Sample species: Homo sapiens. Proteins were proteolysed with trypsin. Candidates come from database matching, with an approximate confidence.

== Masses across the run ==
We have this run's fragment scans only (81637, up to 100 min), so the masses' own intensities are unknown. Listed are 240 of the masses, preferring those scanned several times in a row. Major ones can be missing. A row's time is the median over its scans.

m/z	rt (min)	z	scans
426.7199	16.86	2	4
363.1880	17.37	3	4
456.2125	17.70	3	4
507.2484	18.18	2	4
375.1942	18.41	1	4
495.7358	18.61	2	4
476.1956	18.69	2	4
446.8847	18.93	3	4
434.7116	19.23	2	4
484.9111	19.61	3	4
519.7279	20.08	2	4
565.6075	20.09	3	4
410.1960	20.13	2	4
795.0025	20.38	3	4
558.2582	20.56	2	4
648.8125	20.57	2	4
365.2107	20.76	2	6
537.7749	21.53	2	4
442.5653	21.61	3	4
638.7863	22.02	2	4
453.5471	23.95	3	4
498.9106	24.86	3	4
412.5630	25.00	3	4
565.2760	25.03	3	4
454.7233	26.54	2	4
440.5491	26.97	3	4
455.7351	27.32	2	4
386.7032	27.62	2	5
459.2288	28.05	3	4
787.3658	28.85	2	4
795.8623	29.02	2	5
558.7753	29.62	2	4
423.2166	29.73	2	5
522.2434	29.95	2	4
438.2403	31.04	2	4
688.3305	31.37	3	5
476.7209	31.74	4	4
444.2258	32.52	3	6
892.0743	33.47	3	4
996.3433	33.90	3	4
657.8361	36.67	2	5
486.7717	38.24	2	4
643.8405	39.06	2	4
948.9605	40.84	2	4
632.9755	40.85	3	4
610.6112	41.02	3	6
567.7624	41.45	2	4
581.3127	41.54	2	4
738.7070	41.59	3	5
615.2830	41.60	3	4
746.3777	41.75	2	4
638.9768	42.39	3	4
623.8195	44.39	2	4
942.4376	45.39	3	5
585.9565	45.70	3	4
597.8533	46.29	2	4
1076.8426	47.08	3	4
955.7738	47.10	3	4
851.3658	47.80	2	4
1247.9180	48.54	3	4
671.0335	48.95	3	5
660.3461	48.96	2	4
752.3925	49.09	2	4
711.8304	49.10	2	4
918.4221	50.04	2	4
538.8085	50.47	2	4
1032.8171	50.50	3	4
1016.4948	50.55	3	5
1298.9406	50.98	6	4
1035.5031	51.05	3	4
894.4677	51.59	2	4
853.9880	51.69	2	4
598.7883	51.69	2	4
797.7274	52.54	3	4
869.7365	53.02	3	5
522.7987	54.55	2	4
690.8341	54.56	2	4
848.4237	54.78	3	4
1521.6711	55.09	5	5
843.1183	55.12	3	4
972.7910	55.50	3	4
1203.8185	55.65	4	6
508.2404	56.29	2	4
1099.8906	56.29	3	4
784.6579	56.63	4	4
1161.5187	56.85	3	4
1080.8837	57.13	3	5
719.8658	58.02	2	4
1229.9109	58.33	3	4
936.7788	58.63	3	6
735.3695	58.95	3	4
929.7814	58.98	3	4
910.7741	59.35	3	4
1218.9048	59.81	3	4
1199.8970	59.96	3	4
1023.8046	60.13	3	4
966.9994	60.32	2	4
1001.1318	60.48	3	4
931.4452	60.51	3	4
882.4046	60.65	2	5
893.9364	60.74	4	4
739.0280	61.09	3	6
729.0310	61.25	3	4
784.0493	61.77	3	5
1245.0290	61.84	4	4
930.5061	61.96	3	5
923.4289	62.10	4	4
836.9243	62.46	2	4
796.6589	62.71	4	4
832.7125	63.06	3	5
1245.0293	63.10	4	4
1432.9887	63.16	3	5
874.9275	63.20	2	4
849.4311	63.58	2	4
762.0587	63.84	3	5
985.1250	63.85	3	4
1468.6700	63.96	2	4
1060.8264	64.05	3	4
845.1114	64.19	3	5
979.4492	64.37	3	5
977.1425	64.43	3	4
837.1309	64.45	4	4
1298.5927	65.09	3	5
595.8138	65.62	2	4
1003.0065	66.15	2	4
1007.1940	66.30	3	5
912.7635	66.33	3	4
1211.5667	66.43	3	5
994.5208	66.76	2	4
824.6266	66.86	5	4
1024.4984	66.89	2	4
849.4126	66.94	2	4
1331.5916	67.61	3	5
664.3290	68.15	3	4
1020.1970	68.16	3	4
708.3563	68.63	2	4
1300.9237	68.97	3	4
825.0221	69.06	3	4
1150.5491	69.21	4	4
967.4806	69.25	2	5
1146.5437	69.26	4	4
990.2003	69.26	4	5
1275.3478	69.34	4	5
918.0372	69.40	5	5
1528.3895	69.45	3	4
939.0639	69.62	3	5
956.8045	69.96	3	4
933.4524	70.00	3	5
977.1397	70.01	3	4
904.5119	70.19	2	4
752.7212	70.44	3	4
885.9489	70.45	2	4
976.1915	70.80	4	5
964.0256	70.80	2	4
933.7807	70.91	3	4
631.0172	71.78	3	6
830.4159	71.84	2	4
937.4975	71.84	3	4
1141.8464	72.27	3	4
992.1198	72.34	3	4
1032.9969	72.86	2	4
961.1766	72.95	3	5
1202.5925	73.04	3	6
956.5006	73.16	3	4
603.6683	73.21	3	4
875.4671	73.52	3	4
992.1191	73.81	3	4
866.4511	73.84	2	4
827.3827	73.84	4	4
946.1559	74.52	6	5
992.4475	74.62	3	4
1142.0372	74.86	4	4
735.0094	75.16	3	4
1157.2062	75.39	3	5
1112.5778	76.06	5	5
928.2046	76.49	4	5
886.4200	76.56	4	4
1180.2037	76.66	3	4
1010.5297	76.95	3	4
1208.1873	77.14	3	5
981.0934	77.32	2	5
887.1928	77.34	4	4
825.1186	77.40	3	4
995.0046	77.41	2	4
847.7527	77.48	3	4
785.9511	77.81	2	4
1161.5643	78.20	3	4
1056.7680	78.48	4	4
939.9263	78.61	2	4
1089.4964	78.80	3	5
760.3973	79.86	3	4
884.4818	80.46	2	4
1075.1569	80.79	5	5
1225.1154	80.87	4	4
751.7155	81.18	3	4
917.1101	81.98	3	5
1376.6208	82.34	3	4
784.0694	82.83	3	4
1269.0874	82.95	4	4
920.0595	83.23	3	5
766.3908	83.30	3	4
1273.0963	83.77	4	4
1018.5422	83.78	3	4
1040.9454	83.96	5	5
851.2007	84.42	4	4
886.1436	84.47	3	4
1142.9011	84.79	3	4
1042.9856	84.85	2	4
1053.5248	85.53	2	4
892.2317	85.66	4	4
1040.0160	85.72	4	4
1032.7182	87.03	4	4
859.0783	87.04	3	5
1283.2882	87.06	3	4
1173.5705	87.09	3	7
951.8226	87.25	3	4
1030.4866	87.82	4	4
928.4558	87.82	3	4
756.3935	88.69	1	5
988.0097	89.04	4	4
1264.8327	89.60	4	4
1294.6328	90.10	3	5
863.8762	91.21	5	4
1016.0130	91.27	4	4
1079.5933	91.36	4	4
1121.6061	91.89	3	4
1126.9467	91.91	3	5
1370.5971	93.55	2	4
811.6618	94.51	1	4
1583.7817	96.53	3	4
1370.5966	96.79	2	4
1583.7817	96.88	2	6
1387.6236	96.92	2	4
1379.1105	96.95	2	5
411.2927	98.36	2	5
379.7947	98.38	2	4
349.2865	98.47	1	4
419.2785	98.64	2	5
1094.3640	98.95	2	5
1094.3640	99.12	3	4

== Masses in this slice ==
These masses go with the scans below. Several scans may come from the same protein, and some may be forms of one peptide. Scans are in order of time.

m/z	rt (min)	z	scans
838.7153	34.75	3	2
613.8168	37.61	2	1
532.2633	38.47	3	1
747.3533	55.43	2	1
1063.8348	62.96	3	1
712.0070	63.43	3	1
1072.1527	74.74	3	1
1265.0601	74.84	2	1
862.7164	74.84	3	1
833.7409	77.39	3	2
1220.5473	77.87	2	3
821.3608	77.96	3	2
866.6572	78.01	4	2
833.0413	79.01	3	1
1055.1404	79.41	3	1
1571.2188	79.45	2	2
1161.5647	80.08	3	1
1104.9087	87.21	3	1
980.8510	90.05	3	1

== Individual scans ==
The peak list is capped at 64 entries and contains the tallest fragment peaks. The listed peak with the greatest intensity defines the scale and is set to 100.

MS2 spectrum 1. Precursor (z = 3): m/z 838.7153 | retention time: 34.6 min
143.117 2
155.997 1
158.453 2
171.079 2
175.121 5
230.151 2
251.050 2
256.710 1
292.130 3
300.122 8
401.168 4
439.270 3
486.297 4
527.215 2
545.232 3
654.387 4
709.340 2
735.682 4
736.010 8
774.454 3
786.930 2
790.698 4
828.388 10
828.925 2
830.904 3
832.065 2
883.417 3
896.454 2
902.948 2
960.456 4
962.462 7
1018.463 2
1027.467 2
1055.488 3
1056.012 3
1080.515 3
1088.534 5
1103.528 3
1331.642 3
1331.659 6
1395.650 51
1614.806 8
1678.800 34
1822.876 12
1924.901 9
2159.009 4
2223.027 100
Assignment: SGFP(ox)GETGSP(ox)GIP(ox)GHQGEM(ox)GPLGQR (confidence 0.35); SGFP(ox)GETGSP(ox)GIP(ox)GHQGEMGP(ox)LGQR (confidence 0.05)
The doubt is over which residue is modified.
Annotation for the first candidate: 171.079 = internal P(ox)G; 175.121 = y1; 292.130 = b3; 300.122 = internal P(ox)GE; 401.168 = internal P(ox)GET; 790.698 = y23+++; 830.904 = y16-H2O++; 883.417 = y17++; 960.456 = y9; 962.462 = y19++; 1018.463 = y20-NH3++; 1055.488 = y21++; 1088.534 = y10; 1331.659 = y13-CH4SO; 1395.650 = y13; 1614.806 = y16-CH4SO; 1678.800 = y16; 1822.876 = y18; 2159.009 = y22-CH4SO; 2223.027 = y22

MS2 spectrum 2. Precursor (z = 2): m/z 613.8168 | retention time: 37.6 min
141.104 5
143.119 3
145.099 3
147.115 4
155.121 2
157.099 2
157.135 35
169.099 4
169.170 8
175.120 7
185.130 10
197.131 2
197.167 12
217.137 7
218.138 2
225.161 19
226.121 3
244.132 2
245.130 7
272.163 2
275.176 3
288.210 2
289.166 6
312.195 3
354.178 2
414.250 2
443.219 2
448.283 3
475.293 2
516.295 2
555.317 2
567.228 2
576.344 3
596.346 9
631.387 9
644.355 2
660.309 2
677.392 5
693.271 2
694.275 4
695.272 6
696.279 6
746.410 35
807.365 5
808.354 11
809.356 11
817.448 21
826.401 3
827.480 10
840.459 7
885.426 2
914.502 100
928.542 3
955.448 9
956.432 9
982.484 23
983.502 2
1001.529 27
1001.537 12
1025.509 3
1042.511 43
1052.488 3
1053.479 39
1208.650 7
Assignment: AISDYTQTLSK (confidence 0.99)
Annotation: 147.115 = y1; 157.135 = a2; 185.130 = b2; 272.163 = b3; 448.283 = y4; 576.344 = y5; 677.392 = y6; 840.459 = y7; 1042.511 = y9

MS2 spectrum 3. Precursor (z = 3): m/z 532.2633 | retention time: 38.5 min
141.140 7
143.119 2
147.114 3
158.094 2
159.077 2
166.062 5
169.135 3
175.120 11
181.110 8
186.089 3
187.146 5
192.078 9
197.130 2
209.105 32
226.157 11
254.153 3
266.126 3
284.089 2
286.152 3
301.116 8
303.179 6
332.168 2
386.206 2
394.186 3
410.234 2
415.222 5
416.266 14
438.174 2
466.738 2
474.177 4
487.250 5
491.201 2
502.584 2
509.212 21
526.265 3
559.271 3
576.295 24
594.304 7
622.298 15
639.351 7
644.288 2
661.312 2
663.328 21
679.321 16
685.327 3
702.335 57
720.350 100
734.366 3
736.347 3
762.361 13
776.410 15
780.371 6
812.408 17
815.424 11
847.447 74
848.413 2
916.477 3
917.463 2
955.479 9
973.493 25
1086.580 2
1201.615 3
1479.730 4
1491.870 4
Assignment: no reliable match

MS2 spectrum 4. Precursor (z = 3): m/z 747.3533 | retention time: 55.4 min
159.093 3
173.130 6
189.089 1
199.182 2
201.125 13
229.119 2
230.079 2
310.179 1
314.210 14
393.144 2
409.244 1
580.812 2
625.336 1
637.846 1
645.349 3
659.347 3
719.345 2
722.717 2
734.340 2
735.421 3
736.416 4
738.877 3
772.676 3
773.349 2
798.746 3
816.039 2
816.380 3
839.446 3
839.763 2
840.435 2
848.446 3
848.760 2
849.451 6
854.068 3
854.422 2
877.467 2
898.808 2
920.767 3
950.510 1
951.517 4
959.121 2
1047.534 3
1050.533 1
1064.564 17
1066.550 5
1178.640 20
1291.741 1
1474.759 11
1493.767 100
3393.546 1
Assignment: no reliable match

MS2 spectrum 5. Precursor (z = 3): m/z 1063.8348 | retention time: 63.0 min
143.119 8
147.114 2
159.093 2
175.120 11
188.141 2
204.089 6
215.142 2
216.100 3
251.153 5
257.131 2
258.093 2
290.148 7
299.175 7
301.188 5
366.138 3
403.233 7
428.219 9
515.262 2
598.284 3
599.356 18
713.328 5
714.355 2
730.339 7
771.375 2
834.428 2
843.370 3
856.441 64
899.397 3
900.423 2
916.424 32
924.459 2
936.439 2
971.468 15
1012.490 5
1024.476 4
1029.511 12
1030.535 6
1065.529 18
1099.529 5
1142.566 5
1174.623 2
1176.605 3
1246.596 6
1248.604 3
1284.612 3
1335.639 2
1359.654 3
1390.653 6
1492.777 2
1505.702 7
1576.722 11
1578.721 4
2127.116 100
Assignment: (cam)-LQETSNWLLSQQQADGSFQDPC(cam)PVLDR (confidence 0.65)
Annotation: 143.119 = a1; 159.093 = W immonium; 175.120 = y1; 216.100 = internal SQ; 258.093 = internal PC(cam); 290.148 = y2; 299.175 = b2; 403.233 = y3; 428.219 = b3; 598.284 = b5-H2O; 599.356 = y5; 730.339 = b6; 856.441 = y7; 899.397 = b7-NH3; 916.424 = b7; 971.468 = y8; 1012.490 = b8-NH3; 1024.476 = y18++; 1029.511 = b8; 1099.529 = y9; 1246.596 = y10; 1390.653 = y12; 1576.722 = y14

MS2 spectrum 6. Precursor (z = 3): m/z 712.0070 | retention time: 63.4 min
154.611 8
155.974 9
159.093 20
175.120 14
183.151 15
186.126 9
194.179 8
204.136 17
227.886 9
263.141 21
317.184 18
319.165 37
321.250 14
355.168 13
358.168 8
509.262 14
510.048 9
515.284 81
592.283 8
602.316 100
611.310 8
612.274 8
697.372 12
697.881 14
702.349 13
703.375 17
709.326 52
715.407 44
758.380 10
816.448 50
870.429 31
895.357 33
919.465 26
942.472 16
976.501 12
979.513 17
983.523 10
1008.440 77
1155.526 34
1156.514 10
Assignment: DKPM(ox)YDEIFYTLSPVDGK (confidence 0.99)
Annotation: 186.126 = y2-H2O; 204.136 = y2; 319.165 = y3; 515.284 = y5; 602.316 = y6; 715.407 = y7; 816.448 = y8; 895.357 = b7; 979.513 = y9; 1008.440 = b8; 1155.526 = b9

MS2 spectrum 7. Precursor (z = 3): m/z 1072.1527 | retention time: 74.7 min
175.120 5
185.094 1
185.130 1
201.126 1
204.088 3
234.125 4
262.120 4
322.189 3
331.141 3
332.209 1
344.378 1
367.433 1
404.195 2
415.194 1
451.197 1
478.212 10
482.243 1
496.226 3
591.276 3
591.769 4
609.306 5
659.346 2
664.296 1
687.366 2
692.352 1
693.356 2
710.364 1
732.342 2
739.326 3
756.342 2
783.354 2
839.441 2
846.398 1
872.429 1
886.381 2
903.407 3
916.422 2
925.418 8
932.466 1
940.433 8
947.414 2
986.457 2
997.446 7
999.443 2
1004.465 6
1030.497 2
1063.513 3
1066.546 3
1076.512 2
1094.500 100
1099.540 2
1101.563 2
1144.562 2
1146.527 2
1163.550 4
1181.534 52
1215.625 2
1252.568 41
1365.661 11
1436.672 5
Assignment: (cam)-GFSFIM(ox)FTSAGSEGTGQALASPGSC(cam)LEEFR (confidence 0.65)
Annotation: 175.120 = y1; 185.094 = internal SP; 185.130 = internal AL; 234.125 = a2; 262.120 = b2; 322.189 = y2; 331.141 = b3-H2O; 478.212 = b4-H2O; 496.226 = b4; 591.276 = y10++; 609.306 = b5; 693.356 = y5; 756.342 = b6; 903.407 = b7; 940.433 = y7; 986.457 = b8-H2O; 997.446 = y8; 1004.465 = b8; 1094.500 = y9; 1181.534 = y10; 1252.568 = y11; 1365.661 = y12

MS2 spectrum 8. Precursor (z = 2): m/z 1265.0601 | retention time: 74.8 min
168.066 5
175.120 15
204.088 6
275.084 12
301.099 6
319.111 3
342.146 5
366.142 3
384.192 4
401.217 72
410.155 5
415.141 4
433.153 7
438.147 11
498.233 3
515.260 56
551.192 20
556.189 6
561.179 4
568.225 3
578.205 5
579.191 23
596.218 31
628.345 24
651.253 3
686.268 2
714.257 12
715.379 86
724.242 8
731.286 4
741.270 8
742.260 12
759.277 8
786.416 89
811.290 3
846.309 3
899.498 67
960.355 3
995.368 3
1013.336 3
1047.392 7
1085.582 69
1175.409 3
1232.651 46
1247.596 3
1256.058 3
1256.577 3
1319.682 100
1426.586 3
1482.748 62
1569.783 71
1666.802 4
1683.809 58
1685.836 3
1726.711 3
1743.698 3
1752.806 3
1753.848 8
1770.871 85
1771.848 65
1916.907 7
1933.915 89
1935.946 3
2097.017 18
Assignment: GTC(cam)NYYSNSYSFWLASLNPER (confidence 0.99)
Annotation: 175.120 = y1; 275.084 = internal C(cam)N; 301.099 = b3-H2O; 319.111 = b3; 384.192 = y3-NH3; 401.217 = y3; 415.141 = b4-H2O; 433.153 = b4; 438.147 = internal C(cam)NY; 498.233 = y4-NH3; 515.260 = y4; 568.225 = a5; 578.205 = b5-H2O; 579.191 = b5-NH3; 596.218 = b5; 628.345 = y5; 715.379 = y6; 731.286 = a6; 741.270 = b6-H2O; 742.260 = b6-NH3; 759.277 = b6; 786.416 = y7; 846.309 = b7; 899.498 = y8; 960.355 = b8; 1047.392 = b9; 1085.582 = y9; 1232.651 = y10; 1256.058 = p-H2O++; 1319.682 = y11; 1482.748 = y12; 1569.783 = y13; 1666.802 = y14-NH3; 1770.871 = y15; 1916.907 = y16-NH3; 1933.915 = y16

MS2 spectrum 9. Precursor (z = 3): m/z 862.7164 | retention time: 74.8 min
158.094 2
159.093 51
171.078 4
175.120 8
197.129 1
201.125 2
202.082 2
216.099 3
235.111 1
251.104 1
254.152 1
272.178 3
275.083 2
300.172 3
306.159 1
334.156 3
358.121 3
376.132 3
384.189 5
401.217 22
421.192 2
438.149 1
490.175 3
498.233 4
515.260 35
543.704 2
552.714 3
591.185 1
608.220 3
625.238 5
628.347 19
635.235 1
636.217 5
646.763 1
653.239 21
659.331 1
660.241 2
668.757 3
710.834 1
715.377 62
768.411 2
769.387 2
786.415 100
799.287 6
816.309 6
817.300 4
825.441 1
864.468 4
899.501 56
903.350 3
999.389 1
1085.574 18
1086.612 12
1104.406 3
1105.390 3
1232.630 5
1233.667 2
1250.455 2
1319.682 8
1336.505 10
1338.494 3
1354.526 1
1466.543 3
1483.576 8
Relative to scan 8, the neutral mass is about 57.02 Da heavier. Shared peaks include that scan's y3, y4, y5, y6, y7, y8, y9 and y11. Shifted by that mass: that scan's b3 to 376.132, b4 to 490.175, b5 to 653.239, b6 to 816.309, b9 to 1104.406.
Assignment: (cam)-GTC(cam)NYYSNSYSFWLASLNPER (confidence 0.60)
Annotation: 158.094 = y1-NH3; 159.093 = W immonium; 175.120 = y1; 201.125 = internal SL; 202.082 = internal SN; 216.099 = b2; 235.111 = internal SF; 251.104 = internal YS; 272.178 = internal WL-CO; 275.083 = internal C(cam)N; 300.172 = internal WL; 306.159 = y5-NH3++; 334.156 = internal FW; 358.121 = b3-H2O; 376.132 = b3; 384.189 = y3-NH3; 401.217 = y3; 421.192 = internal SFW; 438.149 = internal C(cam)NY; 490.175 = b4; 498.233 = y4-NH3; 515.260 = y4; 628.347 = y5; 635.235 = b5-H2O; 636.217 = b5-NH3; 653.239 = b5; 715.377 = y6; 768.411 = y7-H2O; 769.387 = y7-NH3; 786.415 = y7; 816.309 = b6; 899.501 = y8; 1085.574 = y9; 1104.406 = b9; 1250.455 = b10-NH3; 1319.682 = y11; 1336.505 = b11-H2O; 1483.576 = b12-H2O

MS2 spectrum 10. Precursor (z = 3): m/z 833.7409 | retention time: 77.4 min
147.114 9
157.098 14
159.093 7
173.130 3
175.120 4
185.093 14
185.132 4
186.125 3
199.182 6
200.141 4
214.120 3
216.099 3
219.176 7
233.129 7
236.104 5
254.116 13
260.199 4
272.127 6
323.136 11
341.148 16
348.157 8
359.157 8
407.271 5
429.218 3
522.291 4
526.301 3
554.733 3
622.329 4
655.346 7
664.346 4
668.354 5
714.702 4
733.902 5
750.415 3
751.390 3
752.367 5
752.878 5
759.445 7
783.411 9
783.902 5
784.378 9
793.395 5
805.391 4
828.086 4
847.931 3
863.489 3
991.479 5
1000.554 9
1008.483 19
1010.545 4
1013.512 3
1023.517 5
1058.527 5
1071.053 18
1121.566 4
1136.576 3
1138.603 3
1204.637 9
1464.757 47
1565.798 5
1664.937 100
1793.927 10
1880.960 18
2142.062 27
Assignment: SPSSPYSVETPYGFHLDLDFLK (confidence 0.99)
Annotation: 147.114 = y1; 157.098 = a2; 185.093 = b2; 254.116 = b3-H2O; 260.199 = y2; 272.127 = b3; 341.148 = b4-H2O; 348.157 = internal SPY; 359.157 = b4; 407.271 = y3; 522.291 = y4; 750.415 = y6; 783.411 = y13++; 805.391 = b8; 828.086 = p-NH3+++; 847.931 = y14++; 863.489 = y7; 1000.554 = y8; 1013.512 = y17-H2O++; 1071.053 = y18++; 1204.637 = y10; 1464.757 = y12; 1565.798 = y13; 1793.927 = y15; 1880.960 = y16

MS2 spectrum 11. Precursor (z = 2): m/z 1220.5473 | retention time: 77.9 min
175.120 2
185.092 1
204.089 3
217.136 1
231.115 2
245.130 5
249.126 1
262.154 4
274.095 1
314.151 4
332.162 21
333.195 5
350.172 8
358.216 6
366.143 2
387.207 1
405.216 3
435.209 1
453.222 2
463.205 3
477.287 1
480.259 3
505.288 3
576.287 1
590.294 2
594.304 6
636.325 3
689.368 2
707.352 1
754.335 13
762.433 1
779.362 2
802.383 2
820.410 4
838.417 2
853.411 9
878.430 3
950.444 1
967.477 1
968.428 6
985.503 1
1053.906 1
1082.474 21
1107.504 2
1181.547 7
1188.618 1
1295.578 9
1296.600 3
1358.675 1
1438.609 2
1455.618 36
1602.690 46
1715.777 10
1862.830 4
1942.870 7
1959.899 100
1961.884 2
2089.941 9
Assignment: FTTMPFLFC(cam)NVNDVC(cam)NFASR (confidence 0.99)
Annotation: 175.120 = y1; 231.115 = b2-H2O; 245.130 = y2-NH3; 249.126 = b2; 262.154 = y2; 332.162 = b3-H2O; 333.195 = y3; 350.172 = b3; 358.216 = internal PFL; 463.205 = b4-H2O; 480.259 = y4; 505.288 = internal PFLF; 576.287 = y5-H2O; 594.304 = y5; 754.335 = y6; 779.362 = internal PFLFC(cam)N; 820.410 = b7-H2O; 838.417 = b7; 853.411 = y7; 967.477 = b8-H2O; 968.428 = y8; 985.503 = b8; 1082.474 = y9; 1181.547 = y10; 1295.578 = y11; 1438.609 = y12-NH3; 1455.618 = y12; 1602.690 = y13; 1715.777 = y14; 1862.830 = y15; 1942.870 = y16-NH3; 1959.899 = y16

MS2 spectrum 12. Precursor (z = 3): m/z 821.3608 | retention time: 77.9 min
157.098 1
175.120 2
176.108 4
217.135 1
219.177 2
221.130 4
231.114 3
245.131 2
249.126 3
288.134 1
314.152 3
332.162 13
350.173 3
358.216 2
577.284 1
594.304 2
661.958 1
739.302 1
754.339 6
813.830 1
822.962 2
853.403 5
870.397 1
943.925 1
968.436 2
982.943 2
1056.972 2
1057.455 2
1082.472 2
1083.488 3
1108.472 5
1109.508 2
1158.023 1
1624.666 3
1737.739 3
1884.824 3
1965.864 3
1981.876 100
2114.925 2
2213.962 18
Assignment: unknown

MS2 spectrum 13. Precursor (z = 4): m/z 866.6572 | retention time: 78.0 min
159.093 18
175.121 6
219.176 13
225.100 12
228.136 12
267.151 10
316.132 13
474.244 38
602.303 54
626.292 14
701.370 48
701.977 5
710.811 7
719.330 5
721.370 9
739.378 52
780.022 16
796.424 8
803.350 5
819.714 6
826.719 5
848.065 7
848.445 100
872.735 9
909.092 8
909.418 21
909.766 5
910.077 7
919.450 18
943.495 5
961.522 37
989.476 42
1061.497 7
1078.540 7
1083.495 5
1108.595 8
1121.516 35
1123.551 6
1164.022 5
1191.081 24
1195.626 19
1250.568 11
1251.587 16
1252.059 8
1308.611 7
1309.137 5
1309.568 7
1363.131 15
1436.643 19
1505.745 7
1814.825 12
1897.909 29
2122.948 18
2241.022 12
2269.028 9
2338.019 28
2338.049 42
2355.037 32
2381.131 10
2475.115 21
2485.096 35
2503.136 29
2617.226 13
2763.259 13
Assignment: no reliable match

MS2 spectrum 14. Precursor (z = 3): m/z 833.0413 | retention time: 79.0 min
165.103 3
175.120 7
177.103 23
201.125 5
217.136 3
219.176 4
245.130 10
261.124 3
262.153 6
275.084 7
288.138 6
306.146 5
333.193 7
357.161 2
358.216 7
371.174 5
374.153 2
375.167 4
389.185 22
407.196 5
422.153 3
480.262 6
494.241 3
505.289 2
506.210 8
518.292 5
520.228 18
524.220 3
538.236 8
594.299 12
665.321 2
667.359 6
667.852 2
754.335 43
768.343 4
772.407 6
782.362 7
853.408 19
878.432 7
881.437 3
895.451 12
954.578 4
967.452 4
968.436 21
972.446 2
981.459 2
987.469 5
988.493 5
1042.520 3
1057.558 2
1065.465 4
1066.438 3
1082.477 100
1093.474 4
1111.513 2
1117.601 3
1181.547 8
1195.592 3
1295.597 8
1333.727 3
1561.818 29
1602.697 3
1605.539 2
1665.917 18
Relative to scan 11, this peptide measures about 57.02 Da heavier. Shared peaks include that scan's y5, y6, y7, y8, y9, y10, y11 and y13. Moved by the same mass: scan 11's b2 to 306.146, b3 to 407.196, b7 to 895.451, b8 to 1042.520.
Assignment: (cam)-FTTMPFLFC(cam)NVNDVC(cam)NFASR (confidence 0.70)
Annotation: 175.120 = y1; 177.103 = a1; 245.130 = y2-NH3; 262.153 = y2; 275.084 = internal C(cam)N; 288.138 = b2-H2O; 306.146 = b2; 333.193 = y3; 358.216 = internal PFL; 374.153 = internal C(cam)NV; 389.185 = b3-H2O; 407.196 = b3; 422.153 = internal FC(cam)N; 480.262 = y4; 505.289 = internal PFLF; 520.228 = b4-H2O; 538.236 = b4; 594.299 = y5; 665.321 = internal PFLFC(cam); 754.335 = y6; 782.362 = b6; 853.408 = y7; 895.451 = b7; 968.436 = y8; 1042.520 = b8; 1065.465 = y9-NH3; 1082.477 = y9; 1181.547 = y10; 1295.597 = y11; 1602.697 = y13

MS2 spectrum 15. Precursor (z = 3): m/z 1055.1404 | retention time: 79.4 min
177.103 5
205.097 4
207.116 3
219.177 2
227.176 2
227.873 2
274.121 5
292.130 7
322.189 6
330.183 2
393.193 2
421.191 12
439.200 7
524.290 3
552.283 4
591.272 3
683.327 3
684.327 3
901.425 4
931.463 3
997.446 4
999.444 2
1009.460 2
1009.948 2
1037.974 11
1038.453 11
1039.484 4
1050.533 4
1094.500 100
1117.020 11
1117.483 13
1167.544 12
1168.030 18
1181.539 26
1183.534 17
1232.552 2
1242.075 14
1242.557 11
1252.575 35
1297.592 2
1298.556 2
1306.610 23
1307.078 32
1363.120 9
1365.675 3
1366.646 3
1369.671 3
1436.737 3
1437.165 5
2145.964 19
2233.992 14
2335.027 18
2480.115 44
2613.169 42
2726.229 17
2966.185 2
Assignment: GFSFIMFTSAGSEGTGQALASPGSC(cam)LEEFR, carrying a sodium ion in place of a proton (+21.982 Da) at an undetermined site (confidence 0.40)
Annotation: 177.103 = a2; 205.097 = b2; 274.121 = b3-H2O; 292.130 = b3; 322.189 = y2; 421.191 = b4-H2O; 439.200 = b4; 524.290 = a5; 552.283 = b5; 591.272 = y10++; 683.327 = b6; 997.446 = y8; 1009.460 = y19++; 1037.974 = y20++; 1094.500 = y9; 1117.020 = y22++; 1167.544 = y23++; 1181.539 = y10; 1232.552 = y24-NH3++; 1252.575 = y11; 1297.592 = y25-H2O++; 1363.120 = y26++; 1365.675 = y12; 2145.964 = y21

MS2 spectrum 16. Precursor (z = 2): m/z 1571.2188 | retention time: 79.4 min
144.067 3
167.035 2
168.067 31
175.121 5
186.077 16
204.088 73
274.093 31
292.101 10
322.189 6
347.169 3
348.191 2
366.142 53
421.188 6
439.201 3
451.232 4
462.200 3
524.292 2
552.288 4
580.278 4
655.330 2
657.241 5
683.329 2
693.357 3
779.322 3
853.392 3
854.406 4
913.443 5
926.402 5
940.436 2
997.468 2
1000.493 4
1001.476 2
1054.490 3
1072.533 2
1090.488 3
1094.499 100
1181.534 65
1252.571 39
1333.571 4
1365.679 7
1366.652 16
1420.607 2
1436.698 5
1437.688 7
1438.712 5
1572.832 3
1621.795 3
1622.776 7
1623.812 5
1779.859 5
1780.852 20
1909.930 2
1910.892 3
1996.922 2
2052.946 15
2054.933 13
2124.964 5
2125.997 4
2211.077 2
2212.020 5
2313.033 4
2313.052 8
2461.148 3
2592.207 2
Assignment: GFSFIMFTSAGSEGTGQALASPGSC(cam)LEEFR (confidence 0.99)
Annotation: 175.121 = y1; 322.189 = y2; 421.188 = b4-H2O; 439.201 = b4; 451.232 = y3; 524.292 = a5; 552.288 = b5; 580.278 = y4; 655.330 = a6; 683.329 = b6; 693.357 = y5; 853.392 = y6; 913.443 = b8-H2O; 940.436 = y7; 997.468 = y8; 1094.499 = y9; 1181.534 = y10; 1252.571 = y11; 1365.679 = y12; 1436.698 = y13; 1621.795 = y15; 1779.859 = y17; 2052.946 = y20

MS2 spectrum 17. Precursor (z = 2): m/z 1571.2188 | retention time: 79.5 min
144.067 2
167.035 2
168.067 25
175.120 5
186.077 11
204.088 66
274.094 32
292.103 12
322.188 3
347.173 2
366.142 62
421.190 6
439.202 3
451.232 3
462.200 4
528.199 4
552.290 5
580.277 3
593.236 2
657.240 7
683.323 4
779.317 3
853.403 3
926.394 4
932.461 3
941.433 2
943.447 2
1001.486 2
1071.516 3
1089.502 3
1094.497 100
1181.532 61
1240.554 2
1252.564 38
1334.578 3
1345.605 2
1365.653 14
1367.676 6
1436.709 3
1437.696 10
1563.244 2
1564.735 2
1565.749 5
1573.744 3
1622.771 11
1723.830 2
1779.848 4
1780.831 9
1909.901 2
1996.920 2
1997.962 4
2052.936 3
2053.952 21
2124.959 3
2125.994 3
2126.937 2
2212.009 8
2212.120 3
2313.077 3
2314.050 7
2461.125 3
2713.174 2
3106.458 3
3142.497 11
Same precursor as scan 16 and at about the same time. Shared peaks include that scan's y6, y9, y10, y11, y12, y13, y17 and y20.
Assignment: GFSFIMFTSAGSEGTGQALASPGSC(cam)LEEFR (confidence 0.99)
Annotation: 175.120 = y1; 322.188 = y2; 421.190 = b4-H2O; 439.202 = b4; 451.232 = y3; 552.290 = b5; 580.277 = y4; 683.323 = b6; 853.403 = y6; 1071.516 = b10-H2O; 1089.502 = b10; 1094.497 = y9; 1181.532 = y10; 1252.564 = y11; 1365.653 = y12; 1436.709 = y13; 1564.735 = y14; 1779.848 = y17; 2052.936 = y20

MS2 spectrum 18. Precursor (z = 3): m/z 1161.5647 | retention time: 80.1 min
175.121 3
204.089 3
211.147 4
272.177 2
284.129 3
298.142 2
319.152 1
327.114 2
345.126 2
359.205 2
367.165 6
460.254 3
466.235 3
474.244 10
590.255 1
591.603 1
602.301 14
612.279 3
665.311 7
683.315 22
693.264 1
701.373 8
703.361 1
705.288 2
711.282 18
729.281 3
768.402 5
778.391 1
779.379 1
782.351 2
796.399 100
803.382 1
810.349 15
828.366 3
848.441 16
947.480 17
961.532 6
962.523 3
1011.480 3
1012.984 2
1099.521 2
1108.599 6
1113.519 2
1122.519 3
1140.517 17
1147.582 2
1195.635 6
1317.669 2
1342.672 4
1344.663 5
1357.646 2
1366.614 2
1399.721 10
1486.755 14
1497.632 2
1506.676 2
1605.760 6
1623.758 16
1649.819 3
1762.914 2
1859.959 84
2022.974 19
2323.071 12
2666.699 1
Assignment: (cam)-HSQTTAIPSC(cam)PEGTVPLYSGFSFLFVQGNQR (confidence 0.45); H(cam)SQTTAIPSC(cam)PEGTVPLYSGFSFLFVQGNQR (confidence 0.20)
The doubt is over which residue is modified.
Annotation for the first candidate: 175.121 = y1; 211.147 = internal IP; 284.129 = internal PEG; 327.114 = internal PSC(cam)-H2O; 345.126 = internal PSC(cam); 474.244 = y4; 602.301 = y5; 612.279 = b5; 665.311 = b6-H2O; 683.315 = b6; 701.373 = y6; 768.402 = a7; 778.391 = b7-H2O; 779.379 = b7-NH3; 796.399 = b7; 803.382 = b15-H2O++; 848.441 = y7; 961.532 = y8; 1108.599 = y9; 1140.517 = b10; 1195.635 = y10; 1366.614 = b12; 1399.721 = y12; 1486.755 = y13; 1506.676 = b14-H2O; 1623.758 = b15; 1649.819 = y14; 1762.914 = y15; 1859.959 = y16

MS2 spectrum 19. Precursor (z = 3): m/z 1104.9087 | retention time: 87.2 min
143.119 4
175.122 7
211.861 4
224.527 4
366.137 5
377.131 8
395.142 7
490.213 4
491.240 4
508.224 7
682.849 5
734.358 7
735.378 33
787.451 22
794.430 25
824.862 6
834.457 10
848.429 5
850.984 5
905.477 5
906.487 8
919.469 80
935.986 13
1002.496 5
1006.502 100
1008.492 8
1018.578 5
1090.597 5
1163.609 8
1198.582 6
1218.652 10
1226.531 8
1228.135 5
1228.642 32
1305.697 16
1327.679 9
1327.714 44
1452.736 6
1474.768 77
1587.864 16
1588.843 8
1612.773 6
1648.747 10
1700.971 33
Assignment: no confident match

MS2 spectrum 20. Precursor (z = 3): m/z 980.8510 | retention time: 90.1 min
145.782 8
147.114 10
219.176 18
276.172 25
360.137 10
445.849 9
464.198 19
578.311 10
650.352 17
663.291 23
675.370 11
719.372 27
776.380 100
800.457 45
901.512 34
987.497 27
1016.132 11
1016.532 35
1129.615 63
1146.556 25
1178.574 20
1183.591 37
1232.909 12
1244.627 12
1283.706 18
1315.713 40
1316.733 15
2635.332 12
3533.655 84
Assignment: (cam)-FVC(cam)AQLPNPVLESISVIDTPGILSGEK (confidence 0.40)
Annotation: 147.114 = y1; 276.172 = a2; 360.137 = internal C(cam)AQ; 464.198 = b3; 650.352 = internal PNPVLE; 663.291 = b5; 776.380 = b6; 800.457 = y8; 901.512 = y9; 1016.532 = y10; 1129.615 = y11; 1183.591 = b10; 1315.713 = y13

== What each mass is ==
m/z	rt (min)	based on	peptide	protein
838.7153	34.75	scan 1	SGFP(ox)GETGSP(ox)GIP(ox)GHQGEM(ox)GPLGQR (only a guess)	COL4A3, if the peptide is right
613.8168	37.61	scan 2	AISDYTQTLSK	HS3ST3A1 (or a close relative)
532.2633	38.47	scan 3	unknown	-
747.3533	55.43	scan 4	unknown	-
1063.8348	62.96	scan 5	(cam)-LQETSNWLLSQQQADGSFQDPC(cam)PVLDR (uncertain)	C4A, if the peptide is right
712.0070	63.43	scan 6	DKPM(ox)YDEIFYTLSPVDGK	EHD3
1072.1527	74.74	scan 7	(cam)-GFSFIM(ox)FTSAGSEGTGQALASPGSC(cam)LEEFR (uncertain)	COL4A3, if the peptide is right
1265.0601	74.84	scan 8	GTC(cam)NYYSNSYSFWLASLNPER	COL4A3
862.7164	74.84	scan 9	(cam)-GTC(cam)NYYSNSYSFWLASLNPER (uncertain)	COL4A3, if the peptide is right
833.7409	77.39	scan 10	SPSSPYSVETPYGFHLDLDFLK	KANK3
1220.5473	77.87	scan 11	FTTMPFLFC(cam)NVNDVC(cam)NFASR	COL4A3
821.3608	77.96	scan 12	unknown	-
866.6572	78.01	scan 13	unknown	-
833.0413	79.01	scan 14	(cam)-FTTMPFLFC(cam)NVNDVC(cam)NFASR (uncertain)	COL4A3, if the peptide is right
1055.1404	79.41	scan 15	GFSFIMFTSAGSEGTGQALASPGSC(cam)LEEFR and a sodium ion in place of a proton (+21.982 Da), position not fixed by the fragments (only a guess)	COL4A3, if the peptide is right
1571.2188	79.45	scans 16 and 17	GFSFIMFTSAGSEGTGQALASPGSC(cam)LEEFR	COL4A3
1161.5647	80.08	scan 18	(cam)-HSQTTAIPSC(cam)PEGTVPLYSGFSFLFVQGNQR (only a guess)	COL4A3, if the peptide is right
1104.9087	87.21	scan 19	unknown	-
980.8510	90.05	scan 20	(cam)-FVC(cam)AQLPNPVLESISVIDTPGILSGEK (only a guess)	EHD3, if the peptide is right

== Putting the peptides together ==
- Scans 8, 11, 16 and 17: 3 peptides of Collagen alpha-3(IV) chain (COL4A3, Q01955). These scans cover residues 1497-1516, 1580-1609 and 1620-1640 of its 1670 residues. Scans 1, 7, 9, 14, 15 and 18 may belong here too.